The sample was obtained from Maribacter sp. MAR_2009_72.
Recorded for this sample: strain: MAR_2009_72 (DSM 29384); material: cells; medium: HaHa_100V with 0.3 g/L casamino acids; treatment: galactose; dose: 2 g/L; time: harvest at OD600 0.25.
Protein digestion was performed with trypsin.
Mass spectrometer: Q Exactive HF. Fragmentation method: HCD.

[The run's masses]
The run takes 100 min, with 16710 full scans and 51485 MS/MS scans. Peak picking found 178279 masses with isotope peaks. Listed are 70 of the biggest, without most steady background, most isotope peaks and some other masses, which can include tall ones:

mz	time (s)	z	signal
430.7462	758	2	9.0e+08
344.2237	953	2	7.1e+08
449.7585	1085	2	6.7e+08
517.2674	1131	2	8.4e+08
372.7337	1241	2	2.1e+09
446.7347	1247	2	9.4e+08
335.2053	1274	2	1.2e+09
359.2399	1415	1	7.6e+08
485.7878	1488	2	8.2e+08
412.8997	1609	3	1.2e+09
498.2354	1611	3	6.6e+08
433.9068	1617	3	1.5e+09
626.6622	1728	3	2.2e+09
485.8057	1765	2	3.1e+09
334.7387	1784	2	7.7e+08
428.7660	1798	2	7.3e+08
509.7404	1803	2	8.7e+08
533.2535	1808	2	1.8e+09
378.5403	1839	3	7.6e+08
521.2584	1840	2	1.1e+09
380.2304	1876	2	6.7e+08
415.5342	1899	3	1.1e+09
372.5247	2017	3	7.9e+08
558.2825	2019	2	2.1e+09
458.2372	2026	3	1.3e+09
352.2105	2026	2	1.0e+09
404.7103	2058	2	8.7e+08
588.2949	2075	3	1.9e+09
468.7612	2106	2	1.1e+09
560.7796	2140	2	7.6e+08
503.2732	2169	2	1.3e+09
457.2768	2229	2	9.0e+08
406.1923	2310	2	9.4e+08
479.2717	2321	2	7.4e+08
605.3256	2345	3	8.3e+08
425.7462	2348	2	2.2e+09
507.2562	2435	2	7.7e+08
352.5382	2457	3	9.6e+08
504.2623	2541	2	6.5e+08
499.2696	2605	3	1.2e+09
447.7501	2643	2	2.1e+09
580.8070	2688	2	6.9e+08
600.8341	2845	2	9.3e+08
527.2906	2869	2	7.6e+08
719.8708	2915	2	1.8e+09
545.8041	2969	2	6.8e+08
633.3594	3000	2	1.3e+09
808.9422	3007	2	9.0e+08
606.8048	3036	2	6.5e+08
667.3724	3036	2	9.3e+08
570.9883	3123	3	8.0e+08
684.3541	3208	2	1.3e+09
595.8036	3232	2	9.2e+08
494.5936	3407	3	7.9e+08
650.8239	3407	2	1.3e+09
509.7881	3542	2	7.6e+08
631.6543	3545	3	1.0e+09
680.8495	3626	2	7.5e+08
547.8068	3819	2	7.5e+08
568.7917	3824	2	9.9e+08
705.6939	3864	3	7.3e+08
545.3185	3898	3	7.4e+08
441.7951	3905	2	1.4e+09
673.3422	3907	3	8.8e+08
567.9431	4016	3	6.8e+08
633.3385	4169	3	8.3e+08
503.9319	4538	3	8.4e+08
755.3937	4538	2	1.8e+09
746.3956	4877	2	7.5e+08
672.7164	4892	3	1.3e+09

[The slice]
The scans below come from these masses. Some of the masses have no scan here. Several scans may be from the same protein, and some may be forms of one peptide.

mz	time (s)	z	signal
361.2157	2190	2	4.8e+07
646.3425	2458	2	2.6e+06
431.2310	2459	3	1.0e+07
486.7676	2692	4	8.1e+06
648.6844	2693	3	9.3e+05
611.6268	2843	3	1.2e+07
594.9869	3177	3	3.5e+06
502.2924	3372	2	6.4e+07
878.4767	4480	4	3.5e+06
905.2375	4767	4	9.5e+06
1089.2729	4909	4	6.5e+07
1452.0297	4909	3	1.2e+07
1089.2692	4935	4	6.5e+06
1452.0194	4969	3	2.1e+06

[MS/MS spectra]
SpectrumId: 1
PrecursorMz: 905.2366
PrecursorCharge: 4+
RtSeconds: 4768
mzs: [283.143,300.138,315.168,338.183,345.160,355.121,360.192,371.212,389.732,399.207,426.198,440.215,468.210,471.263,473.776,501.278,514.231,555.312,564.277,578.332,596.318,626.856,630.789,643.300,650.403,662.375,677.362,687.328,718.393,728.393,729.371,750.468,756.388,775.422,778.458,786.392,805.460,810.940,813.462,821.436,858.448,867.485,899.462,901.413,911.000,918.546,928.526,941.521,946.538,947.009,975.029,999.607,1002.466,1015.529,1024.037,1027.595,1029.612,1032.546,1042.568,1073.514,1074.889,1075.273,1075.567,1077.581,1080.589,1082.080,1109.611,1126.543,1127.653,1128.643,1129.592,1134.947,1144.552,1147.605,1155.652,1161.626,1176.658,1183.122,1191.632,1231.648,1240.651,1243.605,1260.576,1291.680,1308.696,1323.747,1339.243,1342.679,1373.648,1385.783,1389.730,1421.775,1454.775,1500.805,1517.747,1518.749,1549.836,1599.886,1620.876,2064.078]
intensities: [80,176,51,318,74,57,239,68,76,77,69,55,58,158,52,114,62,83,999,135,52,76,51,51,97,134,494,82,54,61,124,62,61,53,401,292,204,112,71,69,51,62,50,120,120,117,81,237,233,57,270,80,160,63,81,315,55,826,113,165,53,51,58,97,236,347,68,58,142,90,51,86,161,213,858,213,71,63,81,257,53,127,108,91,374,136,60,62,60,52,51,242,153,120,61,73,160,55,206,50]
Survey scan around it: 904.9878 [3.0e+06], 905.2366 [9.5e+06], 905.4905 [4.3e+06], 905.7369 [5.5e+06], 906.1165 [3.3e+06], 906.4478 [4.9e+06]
Assignments:
internal PAM: 300.138
y2+: 338.183
b3-H2O+: 360.192
internal PAMV: 399.207
internal PAMVN[+0.9840]: 514.231
y4+: 564.277
b10++: 578.332
b11++: 626.856
internal PSRPLV: 650.403
b12++: 662.375
y5+: 677.362
b6+: 718.393
y12++: 775.422
y6+: 805.460
y13++: 810.940
y22+++: 821.436
y14++: 867.485
y15++: 911.000
y7+: 918.546
b8+: 928.526
y17++: 975.029
a9+: 999.607
y18-NH3++: 1024.037
b9+: 1027.595
y18++: 1032.546
y29+++: 1080.589
y19++: 1082.080
a10+: 1127.653
y30+++: 1134.947
y20++: 1147.605
b10+: 1155.652
y9+: 1161.626
y21++: 1183.122
y22++: 1231.648
y10-NH3+: 1291.680
y10+: 1308.696
b12+: 1323.747
y11+: 1421.775
b13+: 1454.775
y12+: 1549.836
y13+: 1620.876
y18+: 2064.078
Plausible peptides: {"ITYPSRPLVQPAMVN[+0.9840]GASLAQLFENLKLPEYR isolated at M+1": "90%"}

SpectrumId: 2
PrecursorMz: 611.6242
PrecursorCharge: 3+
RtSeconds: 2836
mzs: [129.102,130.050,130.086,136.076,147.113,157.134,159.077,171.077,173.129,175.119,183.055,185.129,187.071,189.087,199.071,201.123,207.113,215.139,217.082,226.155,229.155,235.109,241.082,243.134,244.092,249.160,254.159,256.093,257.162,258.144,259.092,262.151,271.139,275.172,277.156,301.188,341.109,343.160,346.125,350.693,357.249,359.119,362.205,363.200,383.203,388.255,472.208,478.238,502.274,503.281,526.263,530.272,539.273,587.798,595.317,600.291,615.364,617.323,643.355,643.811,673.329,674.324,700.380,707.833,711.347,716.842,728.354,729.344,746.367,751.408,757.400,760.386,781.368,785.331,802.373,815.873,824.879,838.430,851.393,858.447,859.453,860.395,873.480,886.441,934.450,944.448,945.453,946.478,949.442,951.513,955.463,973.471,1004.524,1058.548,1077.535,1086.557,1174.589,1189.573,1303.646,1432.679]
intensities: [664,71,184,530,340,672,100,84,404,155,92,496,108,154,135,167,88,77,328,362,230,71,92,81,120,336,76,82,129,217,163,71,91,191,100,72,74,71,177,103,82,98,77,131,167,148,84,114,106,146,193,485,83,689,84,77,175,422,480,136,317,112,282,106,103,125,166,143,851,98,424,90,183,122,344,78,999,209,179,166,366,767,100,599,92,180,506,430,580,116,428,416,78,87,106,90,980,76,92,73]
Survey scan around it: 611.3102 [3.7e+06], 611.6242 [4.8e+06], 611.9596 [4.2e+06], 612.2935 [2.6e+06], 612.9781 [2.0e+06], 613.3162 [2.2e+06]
Assignments:
imm(Y): 136.076
a2+: 157.134
y1+: 175.119
b2+: 185.129
y2+: 262.151
internal SEE: 346.125
y3+: 363.200
y4+: 526.263
y8-H2O++: 530.272
y8++: 539.273
y9++: 587.798
y10-NH3++: 643.811
y5+: 673.329
y11-H2O++: 707.833
y11++: 716.842
y12++: 781.368
y6+: 802.373
y13-H2O++: 815.873
y13++: 824.879
y14-H2O++: 851.393
y14++: 860.395
y7+: 949.442
y8+: 1077.535
y9+: 1174.589
y10+: 1303.646
y11+: 1432.679
Plausible peptides: {"IASEEEPKFEFYTSR": "90%"}
From: Arginine decarboxylase (SAMN05192545_3118, A0ABY0UVD8, Maribacter dokdonensis)
Probably co-isolated: RPEFIGGESLENDLQK, charge 3, m/z 611.31; its peaks: y1+ 147.113, b2+ 254.159, y2+ 275.172, b3+ 383.203, y3+ 388.255, y4+ 503.281, y5+ 617.323, b5+ 643.355, b6+ 700.380, y6+ 746.367, b7+ 757.400, y7+ 859.453, b8+ 886.441, b9+ 973.471, b10+ 1086.557, y11+ 1189.573

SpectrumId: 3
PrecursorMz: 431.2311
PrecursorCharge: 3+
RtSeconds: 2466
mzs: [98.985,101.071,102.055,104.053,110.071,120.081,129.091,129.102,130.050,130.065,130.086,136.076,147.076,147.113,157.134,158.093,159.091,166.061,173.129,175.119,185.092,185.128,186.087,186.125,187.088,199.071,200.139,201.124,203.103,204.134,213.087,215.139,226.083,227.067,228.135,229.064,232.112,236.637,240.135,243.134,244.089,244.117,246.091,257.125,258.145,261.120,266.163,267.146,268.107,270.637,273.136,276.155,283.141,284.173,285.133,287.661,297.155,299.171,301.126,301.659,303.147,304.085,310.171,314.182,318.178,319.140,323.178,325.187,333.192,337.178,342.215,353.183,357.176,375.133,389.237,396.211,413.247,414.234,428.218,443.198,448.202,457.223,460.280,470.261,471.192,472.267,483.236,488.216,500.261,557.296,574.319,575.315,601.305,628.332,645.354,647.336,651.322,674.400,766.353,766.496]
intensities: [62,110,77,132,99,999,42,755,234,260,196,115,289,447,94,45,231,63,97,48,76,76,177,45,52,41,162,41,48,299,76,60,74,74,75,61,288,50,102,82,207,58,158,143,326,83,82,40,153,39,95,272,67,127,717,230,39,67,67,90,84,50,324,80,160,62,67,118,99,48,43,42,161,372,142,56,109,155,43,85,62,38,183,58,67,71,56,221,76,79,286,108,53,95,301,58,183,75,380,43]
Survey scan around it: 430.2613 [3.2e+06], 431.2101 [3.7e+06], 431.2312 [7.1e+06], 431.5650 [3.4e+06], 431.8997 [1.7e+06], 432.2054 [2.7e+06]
Assignments:
imm(E): 102.055
imm(F): 120.081
y1-H2O+: 129.102
y1-NH3+: 130.086
y1+: 147.113
imm(W): 159.091
b2+: 200.139
internal ANA: 257.125
y2-H2O+: 258.145
y2+: 276.155
y5++: 287.661
b3-NH3+: 297.155
internal NAI: 299.171
b3+: 314.182
y6++: 323.178
y3+: 389.237
y4+: 460.280
a4+: 472.267
b4-NH3+: 483.236
b4+: 500.261
y5-NH3+: 557.296
y5+: 574.319
y6-NH3+: 628.332
y6+: 645.354
b5+: 647.336
Plausible peptides: {"AKNWFANAIEK": "99%"}
From: Arginine decarboxylase (SAMN05192545_3118, A0ABY0UVD8, Maribacter dokdonensis)

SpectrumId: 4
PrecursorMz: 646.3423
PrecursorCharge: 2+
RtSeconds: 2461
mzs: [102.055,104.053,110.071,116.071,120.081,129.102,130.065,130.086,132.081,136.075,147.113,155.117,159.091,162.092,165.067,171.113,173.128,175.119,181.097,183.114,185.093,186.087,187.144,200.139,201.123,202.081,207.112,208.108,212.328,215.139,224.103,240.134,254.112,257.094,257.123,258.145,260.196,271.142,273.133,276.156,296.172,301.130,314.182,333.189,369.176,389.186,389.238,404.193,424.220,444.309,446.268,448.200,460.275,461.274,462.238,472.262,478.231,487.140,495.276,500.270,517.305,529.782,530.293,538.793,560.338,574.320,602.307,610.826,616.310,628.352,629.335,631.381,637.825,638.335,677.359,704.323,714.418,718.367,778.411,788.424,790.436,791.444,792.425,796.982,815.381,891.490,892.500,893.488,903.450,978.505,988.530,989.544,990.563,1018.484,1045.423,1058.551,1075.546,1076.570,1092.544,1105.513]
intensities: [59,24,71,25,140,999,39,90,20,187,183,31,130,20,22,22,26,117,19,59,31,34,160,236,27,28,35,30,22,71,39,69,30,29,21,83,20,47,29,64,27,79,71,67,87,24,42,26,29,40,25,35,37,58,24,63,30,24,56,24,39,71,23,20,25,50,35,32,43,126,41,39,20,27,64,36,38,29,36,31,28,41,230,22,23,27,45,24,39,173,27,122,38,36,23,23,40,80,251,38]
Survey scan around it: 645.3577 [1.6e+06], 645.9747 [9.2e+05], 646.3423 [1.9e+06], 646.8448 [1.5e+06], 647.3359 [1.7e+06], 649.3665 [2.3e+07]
Same neutral mass as scan 3, in a different charge state and at about the same time. The peaks in common include that scan's b2+, b3+, y1+, y2+, y3+, y4+ and y5+.
Assignments:
imm(E): 102.055
imm(F): 120.081
y1-H2O+: 129.102
y1-NH3+: 130.086
y1+: 147.113
imm(W): 159.091
b2-NH3+: 183.114
b2+: 200.139
internal ANA: 257.123
y2-H2O+: 258.145
y2+: 276.156
b3-H2O+: 296.172
b3+: 314.182
y3+: 389.238
internal FANA: 404.193
internal NWF: 448.200
y4+: 460.275
y5+: 574.320
y10-NH3++: 602.307
y10++: 610.826
precursor-NH3++: 637.825
b6+: 718.367
y7+: 792.425
b7-NH3+: 815.381
b8+: 903.450
y8+: 978.505
y9+: 1092.544
Plausible peptides: {"AKNWFANAIEK": "99%"}
From: Arginine decarboxylase (SAMN05192545_3118, A0ABY0UVD8, Maribacter dokdonensis)

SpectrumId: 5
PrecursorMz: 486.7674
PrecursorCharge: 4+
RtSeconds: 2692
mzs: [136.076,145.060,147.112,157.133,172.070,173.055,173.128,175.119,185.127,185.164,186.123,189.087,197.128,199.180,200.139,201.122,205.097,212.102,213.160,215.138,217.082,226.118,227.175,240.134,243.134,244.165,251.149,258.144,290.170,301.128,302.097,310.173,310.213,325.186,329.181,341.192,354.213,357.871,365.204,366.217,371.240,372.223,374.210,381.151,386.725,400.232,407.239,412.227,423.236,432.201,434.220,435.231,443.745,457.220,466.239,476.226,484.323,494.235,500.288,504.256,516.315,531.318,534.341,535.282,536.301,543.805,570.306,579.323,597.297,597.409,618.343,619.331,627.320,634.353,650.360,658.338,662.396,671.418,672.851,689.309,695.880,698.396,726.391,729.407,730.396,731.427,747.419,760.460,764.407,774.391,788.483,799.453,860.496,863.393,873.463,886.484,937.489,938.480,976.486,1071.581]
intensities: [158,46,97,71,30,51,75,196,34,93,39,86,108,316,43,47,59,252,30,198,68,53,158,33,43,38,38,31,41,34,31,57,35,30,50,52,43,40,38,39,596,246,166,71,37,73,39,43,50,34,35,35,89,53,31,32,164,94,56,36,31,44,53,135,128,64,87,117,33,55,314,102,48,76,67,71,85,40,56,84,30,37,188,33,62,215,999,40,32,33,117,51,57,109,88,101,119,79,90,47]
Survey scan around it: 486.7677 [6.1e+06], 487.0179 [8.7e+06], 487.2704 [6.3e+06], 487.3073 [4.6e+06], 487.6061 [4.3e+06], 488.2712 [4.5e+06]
Assignments:
imm(Y): 136.076
y1+: 147.112
b2+: 205.097
y2+: 244.165
internal PNI: 325.186
internal PSR: 341.192
y9+++: 357.871
y6-H2O++: 365.204
y6++: 374.210
internal GVIH: 407.239
internal HYGV: 457.220
internal PSRY: 504.256
y9++: 536.301
y5+: 650.360
y12++: 695.880
y6-H2O+: 729.407
y6-NH3+: 730.396
y6+: 747.419
y13++: 764.407
b7+: 774.391
y7+: 860.496
b8+: 873.463
y9+: 1071.581
Plausible peptides: {"FGVIHYGVPNIPSRYPK": "99%"}
Probably co-isolated: ENHLPTGNLIPVR, charge 3, m/z 487.27; its peaks: y1+ 175.119, y3+ 371.240, b3+ 381.151, y4+ 484.323, b4+ 494.235, y5+ 597.409, b8+ 863.393, b9+ 976.486

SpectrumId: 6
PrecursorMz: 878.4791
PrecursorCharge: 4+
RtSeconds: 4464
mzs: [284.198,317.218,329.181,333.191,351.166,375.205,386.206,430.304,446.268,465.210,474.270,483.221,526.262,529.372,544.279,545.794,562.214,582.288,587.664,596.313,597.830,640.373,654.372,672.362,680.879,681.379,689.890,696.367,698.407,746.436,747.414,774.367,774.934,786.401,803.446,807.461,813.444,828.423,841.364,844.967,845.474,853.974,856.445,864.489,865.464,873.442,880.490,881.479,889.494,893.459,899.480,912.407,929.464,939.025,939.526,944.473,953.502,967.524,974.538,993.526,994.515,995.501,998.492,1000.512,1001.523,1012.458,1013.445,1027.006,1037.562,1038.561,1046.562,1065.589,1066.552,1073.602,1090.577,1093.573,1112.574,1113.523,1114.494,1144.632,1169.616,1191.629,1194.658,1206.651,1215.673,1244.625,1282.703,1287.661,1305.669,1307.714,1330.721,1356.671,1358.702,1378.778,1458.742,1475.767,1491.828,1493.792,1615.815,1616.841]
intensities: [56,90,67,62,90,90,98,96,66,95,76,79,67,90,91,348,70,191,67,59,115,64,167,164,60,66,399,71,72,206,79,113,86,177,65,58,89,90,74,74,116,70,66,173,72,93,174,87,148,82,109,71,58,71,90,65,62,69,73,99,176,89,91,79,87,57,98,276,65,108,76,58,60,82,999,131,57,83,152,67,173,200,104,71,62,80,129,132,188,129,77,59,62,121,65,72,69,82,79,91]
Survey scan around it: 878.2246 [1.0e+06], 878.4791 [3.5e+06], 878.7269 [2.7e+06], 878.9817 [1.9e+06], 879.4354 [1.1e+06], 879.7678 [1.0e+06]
Assignments:
internal LVA: 284.198
y3+: 317.218
internal NTL: 329.181
internal TGLN: 386.206
y4+: 430.304
y5+: 529.372
y10++: 545.794
internal PEGYD: 562.214
y11++: 596.313
b11++: 597.830
b12++: 654.372
b13-H2O++: 680.879
b13-NH3++: 681.379
b13++: 689.890
b14++: 746.436
b15++: 774.934
b16++: 803.446
y7+: 807.461
b17-H2O++: 844.967
b17-NH3++: 845.474
b17++: 853.974
y8+: 864.489
b18-H2O++: 880.490
b18++: 889.494
y18-H2O++: 893.459
b19++: 939.025
b19++ isotope: 939.526
y19-NH3++: 944.473
b20++: 967.524
y9+: 993.526
b30+++: 994.515
y21-NH3++: 1001.523
b22-H2O++: 1037.562
b22++: 1046.562
b10+: 1065.589
y22++: 1066.552
y10+: 1090.577
y23-NH3++: 1093.573
y11+: 1191.629
b11+: 1194.658
y12-H2O+: 1287.661
y12+: 1305.669
b12+: 1307.714
b13+: 1378.778
y14-NH3+: 1458.742
y14+: 1475.767
b14+: 1491.828
y16-H2O+: 1615.815
y16-NH3+: 1616.841
Plausible peptides: {"ALKNTLSHLSELALGGTAVGTGLNTPEGYDVLVAK isolated at M+1": "99%"}

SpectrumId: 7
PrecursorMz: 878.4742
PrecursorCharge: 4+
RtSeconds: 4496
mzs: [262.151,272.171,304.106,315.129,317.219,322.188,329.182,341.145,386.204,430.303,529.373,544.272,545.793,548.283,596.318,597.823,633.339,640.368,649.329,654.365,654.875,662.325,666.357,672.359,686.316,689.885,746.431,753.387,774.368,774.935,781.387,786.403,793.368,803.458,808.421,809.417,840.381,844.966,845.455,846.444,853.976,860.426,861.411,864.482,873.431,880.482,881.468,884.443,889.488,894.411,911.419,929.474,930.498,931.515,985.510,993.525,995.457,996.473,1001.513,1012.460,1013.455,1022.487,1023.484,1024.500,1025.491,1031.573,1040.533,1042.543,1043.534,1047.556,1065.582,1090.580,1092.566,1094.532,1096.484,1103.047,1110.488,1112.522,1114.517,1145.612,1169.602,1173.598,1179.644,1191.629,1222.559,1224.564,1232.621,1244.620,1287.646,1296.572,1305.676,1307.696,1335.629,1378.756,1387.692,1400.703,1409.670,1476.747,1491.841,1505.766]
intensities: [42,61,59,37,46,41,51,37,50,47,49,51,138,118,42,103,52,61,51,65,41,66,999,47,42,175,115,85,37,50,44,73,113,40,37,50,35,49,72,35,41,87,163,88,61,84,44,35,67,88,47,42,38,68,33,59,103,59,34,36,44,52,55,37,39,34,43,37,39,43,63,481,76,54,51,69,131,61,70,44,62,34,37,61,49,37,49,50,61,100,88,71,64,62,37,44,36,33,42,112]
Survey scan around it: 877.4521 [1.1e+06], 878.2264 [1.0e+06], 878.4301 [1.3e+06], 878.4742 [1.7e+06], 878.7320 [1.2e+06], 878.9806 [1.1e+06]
Assignments:
y3+: 317.219
internal NTL: 329.182
internal TGLN: 386.204
y4+: 430.303
y5+: 529.373
y10++: 545.793
y11++: 596.318
b11++: 597.823
b12++: 654.365
b13++: 689.885
b14++: 746.431
b15++: 774.935
b16++: 803.458
y16-H2O++: 808.421
b17-H2O++: 844.966
b17-NH3++: 845.455
b17++: 853.976
y8+: 864.482
b18-H2O++: 880.482
b18++: 889.488
y9+: 993.525
y21-NH3++: 1001.513
y10+: 1090.580
y11-H2O+: 1173.598
y11+: 1191.629
y12-H2O+: 1287.646
y12+: 1305.676
b13+: 1378.756
b14+: 1491.841
Plausible peptides: {"ALKNTLSHLSELALGGTAVGTGLNTPEGYDVLVAK isolated at M+1": "80%", "ALKNTLSHLSELALGGTAVGTGLN[+0.9840]TPEGYDVLVAK": "10%"}

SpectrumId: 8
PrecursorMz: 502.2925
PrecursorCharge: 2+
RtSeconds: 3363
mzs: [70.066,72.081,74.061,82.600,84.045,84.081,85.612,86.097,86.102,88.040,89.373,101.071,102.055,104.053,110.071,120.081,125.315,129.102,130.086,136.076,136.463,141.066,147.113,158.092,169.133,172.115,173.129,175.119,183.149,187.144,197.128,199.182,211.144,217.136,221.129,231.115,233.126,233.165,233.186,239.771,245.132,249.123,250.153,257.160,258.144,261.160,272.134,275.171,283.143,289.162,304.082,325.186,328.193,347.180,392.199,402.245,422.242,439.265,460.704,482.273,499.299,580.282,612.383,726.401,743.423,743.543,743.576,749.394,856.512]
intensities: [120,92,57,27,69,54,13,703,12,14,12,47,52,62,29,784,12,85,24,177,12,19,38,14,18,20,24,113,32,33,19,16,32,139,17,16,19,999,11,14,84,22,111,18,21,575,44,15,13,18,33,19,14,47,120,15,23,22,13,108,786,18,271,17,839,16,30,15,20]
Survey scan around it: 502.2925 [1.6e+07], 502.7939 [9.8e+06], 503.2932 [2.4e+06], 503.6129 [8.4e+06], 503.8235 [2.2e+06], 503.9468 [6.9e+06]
Assignments:
imm(P): 70.066
imm(L/I): 86.097
imm(M): 104.053
imm(F): 120.081
y1-NH3+: 158.092
y1+: 175.119
internal LP-CO: 183.149
internal LP: 211.144
internal IM-CO: 217.136
a2+: 233.165
internal IM: 245.132
y4++: 250.153
b2+: 261.160
y2-NH3+: 272.134
y2+: 289.162
internal PIN: 325.186
b3+: 392.199
y3+: 402.245
y4-NH3+: 482.273
y4+: 499.299
y5+: 612.383
y6-NH3+: 726.401
y6+: 743.423
y7+: 856.512
Plausible peptides: {"FIMLPINR": "99%"}
From: Arginine decarboxylase (SAMN05192545_3118, A0ABY0UVD8, Maribacter dokdonensis)

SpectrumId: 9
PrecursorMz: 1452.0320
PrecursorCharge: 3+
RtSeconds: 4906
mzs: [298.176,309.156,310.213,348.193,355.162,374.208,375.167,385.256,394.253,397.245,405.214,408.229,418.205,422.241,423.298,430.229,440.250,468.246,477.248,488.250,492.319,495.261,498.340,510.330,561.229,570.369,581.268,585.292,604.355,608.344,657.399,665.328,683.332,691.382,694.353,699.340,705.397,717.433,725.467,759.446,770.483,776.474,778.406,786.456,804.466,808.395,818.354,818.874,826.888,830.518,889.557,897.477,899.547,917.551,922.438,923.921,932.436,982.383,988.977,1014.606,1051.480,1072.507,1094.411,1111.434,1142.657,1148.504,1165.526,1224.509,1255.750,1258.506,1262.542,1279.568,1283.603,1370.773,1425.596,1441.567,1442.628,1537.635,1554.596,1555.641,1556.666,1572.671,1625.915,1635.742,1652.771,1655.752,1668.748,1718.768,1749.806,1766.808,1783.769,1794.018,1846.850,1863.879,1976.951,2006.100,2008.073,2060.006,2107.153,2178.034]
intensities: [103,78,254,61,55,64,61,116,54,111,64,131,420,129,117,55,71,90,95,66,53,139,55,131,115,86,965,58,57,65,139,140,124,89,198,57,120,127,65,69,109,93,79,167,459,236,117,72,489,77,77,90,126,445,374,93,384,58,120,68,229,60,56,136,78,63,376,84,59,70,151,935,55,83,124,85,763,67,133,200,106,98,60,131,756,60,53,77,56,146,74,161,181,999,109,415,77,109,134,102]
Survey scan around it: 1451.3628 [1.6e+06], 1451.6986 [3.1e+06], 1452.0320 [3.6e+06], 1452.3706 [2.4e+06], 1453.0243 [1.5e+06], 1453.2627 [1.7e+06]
Assignments:
internal LSP: 298.176
internal PNP: 309.156
internal PLV: 310.213
internal FLS: 348.193
internal LPY: 374.208
internal PYN: 375.167
internal SPLV: 397.245
b3+: 408.229
y3+: 418.205
internal LPNP: 422.241
internal PLVL: 423.298
b4-H2O+: 477.248
internal LPYN: 488.250
b4+: 495.261
internal PYNAD: 561.229
y4+: 581.268
y5+: 694.353
b6+: 705.397
a7+: 776.474
b7-H2O+: 786.456
b7+: 804.466
y6+: 808.395
y13++: 826.888
a8+: 889.557
b8-H2O+: 899.547
b8+: 917.551
y7+: 922.438
y15-NH3++: 923.921
y15++: 932.436
y16++: 988.977
b9+: 1014.606
y8+: 1051.480
y9-NH3+: 1148.504
y9+: 1165.526
y10-NH3+: 1262.542
y10+: 1279.568
y11-NH3+: 1425.596
y11+: 1442.628
y13-NH3+: 1635.742
y13+: 1652.771
y14+: 1766.808
y15-NH3+: 1846.850
y15+: 1863.879
y16+: 1976.951
y19+: 2178.034
Plausible peptides: {"FFLSPLVLPYNADGSYNEFGGSLPNPLYNNENNIYENR isolated at M+2": "70%", "FFLSPLVLPYNADGSYN[+0.9840]EFGGSLPNPLYNNENNIYENR isolated at M+1": "15%", "FFLSPLVLPYN[+0.9840]ADGSYNEFGGSLPNPLYNNENNIYENR isolated at M+1": "15%"}

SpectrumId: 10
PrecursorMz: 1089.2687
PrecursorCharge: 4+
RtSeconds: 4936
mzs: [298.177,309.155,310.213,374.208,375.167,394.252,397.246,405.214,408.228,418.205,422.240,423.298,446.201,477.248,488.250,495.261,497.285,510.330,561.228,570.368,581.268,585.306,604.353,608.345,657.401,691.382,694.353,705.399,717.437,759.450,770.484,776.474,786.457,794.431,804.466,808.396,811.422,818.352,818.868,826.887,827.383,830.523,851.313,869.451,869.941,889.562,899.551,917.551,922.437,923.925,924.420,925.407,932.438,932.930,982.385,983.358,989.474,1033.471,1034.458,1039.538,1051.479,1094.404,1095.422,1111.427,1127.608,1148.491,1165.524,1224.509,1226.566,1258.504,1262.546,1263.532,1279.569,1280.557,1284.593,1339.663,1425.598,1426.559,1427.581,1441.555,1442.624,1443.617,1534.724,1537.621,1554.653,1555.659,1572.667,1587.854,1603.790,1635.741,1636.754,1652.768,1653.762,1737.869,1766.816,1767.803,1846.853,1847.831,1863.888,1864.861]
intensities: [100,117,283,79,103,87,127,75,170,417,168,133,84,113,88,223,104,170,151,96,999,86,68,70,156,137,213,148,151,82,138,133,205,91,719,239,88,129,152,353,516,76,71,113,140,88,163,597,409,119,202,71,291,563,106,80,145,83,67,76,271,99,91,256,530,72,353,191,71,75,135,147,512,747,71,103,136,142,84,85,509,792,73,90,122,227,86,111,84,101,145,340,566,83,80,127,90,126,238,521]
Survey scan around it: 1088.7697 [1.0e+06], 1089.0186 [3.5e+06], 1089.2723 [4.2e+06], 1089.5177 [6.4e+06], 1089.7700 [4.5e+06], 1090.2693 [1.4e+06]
Assignments:
internal LSP: 298.177
internal PLV: 310.213
internal LPY: 374.208
internal PYN: 375.167
internal SPLV: 397.246
b3+: 408.228
y3+: 418.205
internal PLVL: 423.298
internal PYNA: 446.201
b4-H2O+: 477.248
internal LPYN: 488.250
b4+: 495.261
internal PYNAD: 561.228
y4+: 581.268
y5+: 694.353
b6+: 705.399
a7+: 776.474
b7-H2O+: 786.457
b7+: 804.466
y6+: 808.396
y13++: 826.887
y13++ isotope: 827.383
b8+: 917.551
y7+: 922.437
y15-H2O++: 923.925
y15-NH3++: 924.420
y15++: 932.930
y16++: 989.474
y8-H2O+: 1033.471
y8-NH3+: 1034.458
y8+: 1051.479
y9-NH3+: 1148.491
y9+: 1165.524
y10-NH3+: 1262.546
y10+: 1279.569
y11-NH3+: 1425.598
y11+: 1442.624
y11+ isotope: 1443.617
y13-NH3+: 1635.741
y13-NH3+ isotope: 1636.754
y13+: 1652.768
y13+ isotope: 1653.762
y14+: 1767.803
y15-H2O+: 1846.853
y15-NH3+: 1847.831
y15+: 1864.861
Plausible peptides: {"FFLSPLVLPYNADGSYNEFGGSLPN[+0.9840]PLYNNENNIYENR isolated at M+1": "65%", "FFLSPLVLPYNADGSYNEFGGSLPNPLYN[+0.9840]NENNIYENR isolated at M+1": "15%"}

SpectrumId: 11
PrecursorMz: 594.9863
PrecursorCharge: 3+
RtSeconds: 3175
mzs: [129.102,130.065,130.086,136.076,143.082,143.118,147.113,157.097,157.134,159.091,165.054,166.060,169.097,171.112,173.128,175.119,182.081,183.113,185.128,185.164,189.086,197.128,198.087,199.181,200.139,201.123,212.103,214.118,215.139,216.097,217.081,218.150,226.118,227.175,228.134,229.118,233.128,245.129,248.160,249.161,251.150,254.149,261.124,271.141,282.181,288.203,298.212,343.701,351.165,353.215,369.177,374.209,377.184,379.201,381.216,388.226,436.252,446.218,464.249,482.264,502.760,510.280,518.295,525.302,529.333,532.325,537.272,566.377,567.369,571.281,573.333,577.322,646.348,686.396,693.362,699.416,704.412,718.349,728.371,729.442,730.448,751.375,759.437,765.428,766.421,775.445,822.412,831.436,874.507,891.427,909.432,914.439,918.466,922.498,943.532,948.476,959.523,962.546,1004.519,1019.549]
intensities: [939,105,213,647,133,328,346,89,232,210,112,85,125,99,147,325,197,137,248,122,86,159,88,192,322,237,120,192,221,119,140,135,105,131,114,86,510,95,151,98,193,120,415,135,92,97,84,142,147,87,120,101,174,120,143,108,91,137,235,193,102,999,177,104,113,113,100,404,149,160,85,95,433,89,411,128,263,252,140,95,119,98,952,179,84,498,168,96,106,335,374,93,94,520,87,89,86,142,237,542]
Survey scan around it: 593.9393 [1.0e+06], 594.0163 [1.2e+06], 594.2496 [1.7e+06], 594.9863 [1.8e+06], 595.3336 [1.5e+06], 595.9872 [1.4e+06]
Assignments:
y1-H2O+: 129.102
y1-NH3+: 130.086
y1+: 147.113
y2+: 248.160
b2+: 251.150
b7-H2O++: 343.701
y3+: 379.201
b8++: 388.226
y9-H2O++: 446.218
b5+: 532.325
y5+: 537.272
b7-H2O+: 686.396
y7+: 693.362
b7+: 704.412
b8+: 775.445
y8+: 822.412
b9+: 874.507
y9-H2O+: 891.427
y9+: 909.432
b10-H2O+: 943.532
Plausible peptides: {"IHPAITAAVSEVGSAMTK": "99%"}

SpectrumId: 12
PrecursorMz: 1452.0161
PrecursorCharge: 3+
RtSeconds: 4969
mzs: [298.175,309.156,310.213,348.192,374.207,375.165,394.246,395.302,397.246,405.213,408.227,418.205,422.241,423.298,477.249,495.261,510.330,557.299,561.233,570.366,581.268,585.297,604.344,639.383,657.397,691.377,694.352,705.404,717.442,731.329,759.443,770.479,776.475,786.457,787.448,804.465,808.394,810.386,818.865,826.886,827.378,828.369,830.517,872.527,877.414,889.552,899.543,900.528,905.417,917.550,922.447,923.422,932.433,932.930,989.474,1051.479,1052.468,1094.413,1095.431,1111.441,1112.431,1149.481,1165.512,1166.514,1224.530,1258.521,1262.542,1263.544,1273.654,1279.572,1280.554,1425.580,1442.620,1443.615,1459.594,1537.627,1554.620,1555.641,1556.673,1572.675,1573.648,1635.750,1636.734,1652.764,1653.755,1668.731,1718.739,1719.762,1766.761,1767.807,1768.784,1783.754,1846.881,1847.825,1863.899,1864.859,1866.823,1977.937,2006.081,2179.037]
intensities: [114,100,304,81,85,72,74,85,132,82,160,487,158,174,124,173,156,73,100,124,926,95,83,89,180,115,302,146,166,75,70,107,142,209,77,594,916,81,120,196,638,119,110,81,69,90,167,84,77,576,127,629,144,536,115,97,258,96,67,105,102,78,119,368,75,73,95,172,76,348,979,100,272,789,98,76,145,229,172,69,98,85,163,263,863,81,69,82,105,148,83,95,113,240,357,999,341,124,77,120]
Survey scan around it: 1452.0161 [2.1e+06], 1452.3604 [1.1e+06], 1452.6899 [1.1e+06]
Assignments:
internal LSP: 298.175
internal PNP: 309.156
internal PLV: 310.213
internal FLS: 348.192
internal LPY: 374.207
internal PYN: 375.165
internal SPLV: 397.246
b3+: 408.227
y3+: 418.205
internal LPNP: 422.241
internal PLVL: 423.298
b4-H2O+: 477.249
b4+: 495.261
internal PYNAD: 561.233
y4+: 581.268
y5+: 694.352
b6+: 705.404
a7+: 776.475
b7-H2O+: 786.457
b7+: 804.465
y6+: 808.394
y13-NH3++: 818.865
y13++: 827.378
a8+: 889.552
b8-H2O+: 899.543
y7-H2O+: 905.417
b8+: 917.550
y7+: 923.422
y15++: 932.930
y16++: 989.474
y8+: 1052.468
y9-NH3+: 1149.481
y9+: 1166.514
y10-H2O+: 1262.542
y10-H2O+ isotope: 1263.544
y10+: 1280.554
y11+: 1443.615
y13-H2O+: 1635.750
y13-NH3+: 1636.734
y13+: 1653.755
y30++: 1718.739
y31-NH3++: 1766.761
y14+: 1767.807
y15-NH3+: 1847.825
y15+: 1864.859
y16+: 1977.937
Plausible peptides: {"FFLSPLVLPYNADGSYNEFGGSLPNPLYNNEN[+0.9840]NIYENR isolated at M+1": "80%", "FFLSPLVLPYNADGSYNEFGGSLPNPLYNN[+0.9840]ENNIYENR isolated at M+1": "5%"}

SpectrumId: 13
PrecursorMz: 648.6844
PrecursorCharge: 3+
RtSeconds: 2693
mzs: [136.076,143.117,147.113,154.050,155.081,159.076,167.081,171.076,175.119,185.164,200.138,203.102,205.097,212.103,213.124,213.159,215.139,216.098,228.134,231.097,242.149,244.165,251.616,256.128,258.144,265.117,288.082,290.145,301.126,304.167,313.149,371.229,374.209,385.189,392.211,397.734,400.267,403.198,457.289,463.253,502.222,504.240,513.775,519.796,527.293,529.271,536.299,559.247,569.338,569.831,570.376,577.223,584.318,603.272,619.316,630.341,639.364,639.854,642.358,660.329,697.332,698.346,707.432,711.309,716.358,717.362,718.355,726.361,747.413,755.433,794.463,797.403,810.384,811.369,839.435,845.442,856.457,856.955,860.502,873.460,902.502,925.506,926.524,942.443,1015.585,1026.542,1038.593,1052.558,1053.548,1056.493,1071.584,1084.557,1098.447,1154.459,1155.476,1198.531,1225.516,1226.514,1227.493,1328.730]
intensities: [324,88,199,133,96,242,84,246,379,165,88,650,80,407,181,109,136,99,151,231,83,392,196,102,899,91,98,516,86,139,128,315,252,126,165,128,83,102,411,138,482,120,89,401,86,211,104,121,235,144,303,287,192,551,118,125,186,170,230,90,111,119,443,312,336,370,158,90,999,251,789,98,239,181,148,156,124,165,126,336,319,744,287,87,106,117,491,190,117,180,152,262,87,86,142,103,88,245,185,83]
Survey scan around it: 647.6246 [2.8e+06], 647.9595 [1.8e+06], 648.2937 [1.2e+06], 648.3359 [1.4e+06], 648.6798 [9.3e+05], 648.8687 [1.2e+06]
The same neutral mass as scan 5, in a different charge state and at about the same time. Recurring here: scan 5's b8+, y1+, y2+, y6+, y6++, y7+, y9+ and y9++.
Assignments:
imm(Y): 136.076
y1+: 147.113
b2+: 205.097
y2+: 244.165
b3+: 304.167
y6++: 374.209
y9-H2O++: 527.293
y9++: 536.299
b6+: 717.362
y6+: 747.413
y7+: 860.502
b8+: 873.460
y9+: 1071.584
b10+: 1084.557
Plausible peptides: {"FGVIHYGVPNIPSRYPK": "90%"}

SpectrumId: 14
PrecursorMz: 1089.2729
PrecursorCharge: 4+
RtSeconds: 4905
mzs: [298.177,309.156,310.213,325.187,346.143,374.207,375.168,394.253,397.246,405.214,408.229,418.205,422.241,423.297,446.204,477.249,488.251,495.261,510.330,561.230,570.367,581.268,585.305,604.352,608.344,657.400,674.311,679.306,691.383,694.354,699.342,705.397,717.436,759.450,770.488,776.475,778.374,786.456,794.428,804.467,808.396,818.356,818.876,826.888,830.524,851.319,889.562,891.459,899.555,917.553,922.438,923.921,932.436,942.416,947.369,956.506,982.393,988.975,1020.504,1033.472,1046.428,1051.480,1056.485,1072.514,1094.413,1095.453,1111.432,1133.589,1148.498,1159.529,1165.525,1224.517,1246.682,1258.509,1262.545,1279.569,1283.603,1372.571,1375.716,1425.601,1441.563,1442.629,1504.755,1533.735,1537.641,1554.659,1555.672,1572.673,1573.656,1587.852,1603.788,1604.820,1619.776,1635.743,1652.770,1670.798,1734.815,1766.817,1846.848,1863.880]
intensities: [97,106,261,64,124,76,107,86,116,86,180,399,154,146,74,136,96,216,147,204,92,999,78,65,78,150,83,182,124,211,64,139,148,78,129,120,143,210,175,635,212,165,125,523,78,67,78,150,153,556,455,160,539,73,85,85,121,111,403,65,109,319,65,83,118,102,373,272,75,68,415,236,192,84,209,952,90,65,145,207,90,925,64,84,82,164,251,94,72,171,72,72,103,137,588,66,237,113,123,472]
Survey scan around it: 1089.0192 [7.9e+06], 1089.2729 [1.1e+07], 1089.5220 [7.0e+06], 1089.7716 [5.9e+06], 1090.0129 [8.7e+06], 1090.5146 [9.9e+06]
Assignments:
internal LSP: 298.177
internal PNP: 309.156
internal PLV: 310.213
internal LPN: 325.187
internal LPY: 374.207
internal PYN: 375.168
internal SPLV: 397.246
b3+: 408.229
y3+: 418.205
internal LPNP: 422.241
internal PLVL: 423.297
internal PYNA: 446.204
b4-H2O+: 477.249
internal LPYN: 488.251
b4+: 495.261
internal PYNAD: 561.230
y4+: 581.268
internal PNPLY: 585.305
y5+: 694.354
internal PNPLYN: 699.342
b6+: 705.397
a7+: 776.475
b7-H2O+: 786.456
b7+: 804.467
y6+: 808.396
y13++: 826.888
b8+: 917.553
y7+: 922.438
y15-NH3++: 923.921
y15++: 932.436
y16++: 988.975
y8-H2O+: 1033.472
y8+: 1051.480
y9-NH3+: 1148.498
y9+: 1165.525
y10-NH3+: 1262.545
y10+: 1279.569
y11-NH3+: 1425.601
y11+: 1442.629
y13-NH3+: 1635.743
y13+: 1652.770
y14+: 1766.817
y15-NH3+: 1846.848
y15+: 1863.880
Plausible peptides: {"FFLSPLVLPYNADGSYNEFGGSLPNPLYNNENNIYENR isolated at M+2": "85%", "FFLSPLVLPYN[+0.9840]ADGSYNEFGGSLPNPLYNNENNIYENR isolated at M+1": "5%", "FFLSPLVLPYNADGSYN[+0.9840]EFGGSLPNPLYNNENNIYENR isolated at M+1": "5%"}

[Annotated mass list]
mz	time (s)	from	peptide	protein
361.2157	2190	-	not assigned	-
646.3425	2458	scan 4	AKNWFANAIEK	Arginine decarboxylase (A0ABY0UVD8)
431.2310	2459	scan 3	AKNWFANAIEK	Arginine decarboxylase (A0ABY0UVD8)
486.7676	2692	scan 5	FGVIHYGVPNIPSRYPK	-
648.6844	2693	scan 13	FGVIHYGVPNIPSRYPK	-
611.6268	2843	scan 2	IASEEEPKFEFYTSR	Arginine decarboxylase (A0ABY0UVD8)
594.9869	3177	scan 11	IHPAITAAVSEVGSAMTK	-
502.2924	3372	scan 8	FIMLPINR	Arginine decarboxylase (A0ABY0UVD8)
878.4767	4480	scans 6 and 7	ALKNTLSHLSELALGGTAVGTGLNTPEGYDVLVAK isolated at M+1	-
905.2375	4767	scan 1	ITYPSRPLVQPAMVN[+0.9840]GASLAQLFENLKLPEYR isolated at M+1	-
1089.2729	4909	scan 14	FFLSPLVLPYNADGSYNEFGGSLPNPLYNNENNIYENR isolated at M+2	-
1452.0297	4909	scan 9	FFLSPLVLPYNADGSYNEFGGSLPNPLYNNENNIYENR isolated at M+2 (uncertain)	-
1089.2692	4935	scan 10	FFLSPLVLPYNADGSYNEFGGSLPN[+0.9840]PLYNNENNIYENR isolated at M+1 (uncertain)	-
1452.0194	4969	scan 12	FFLSPLVLPYNADGSYNEFGGSLPNPLYNNEN[+0.9840]NIYENR isolated at M+1 (uncertain)	-

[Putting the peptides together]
- Scans 2, 3, 4 and 8: 3 peptides of Arginine decarboxylase (SAMN05192545_3118, A0ABY0UVD8, Maribacter dokdonensis). These scans cover residues 60-70, 180-194 and 354-361 of its 470 residues.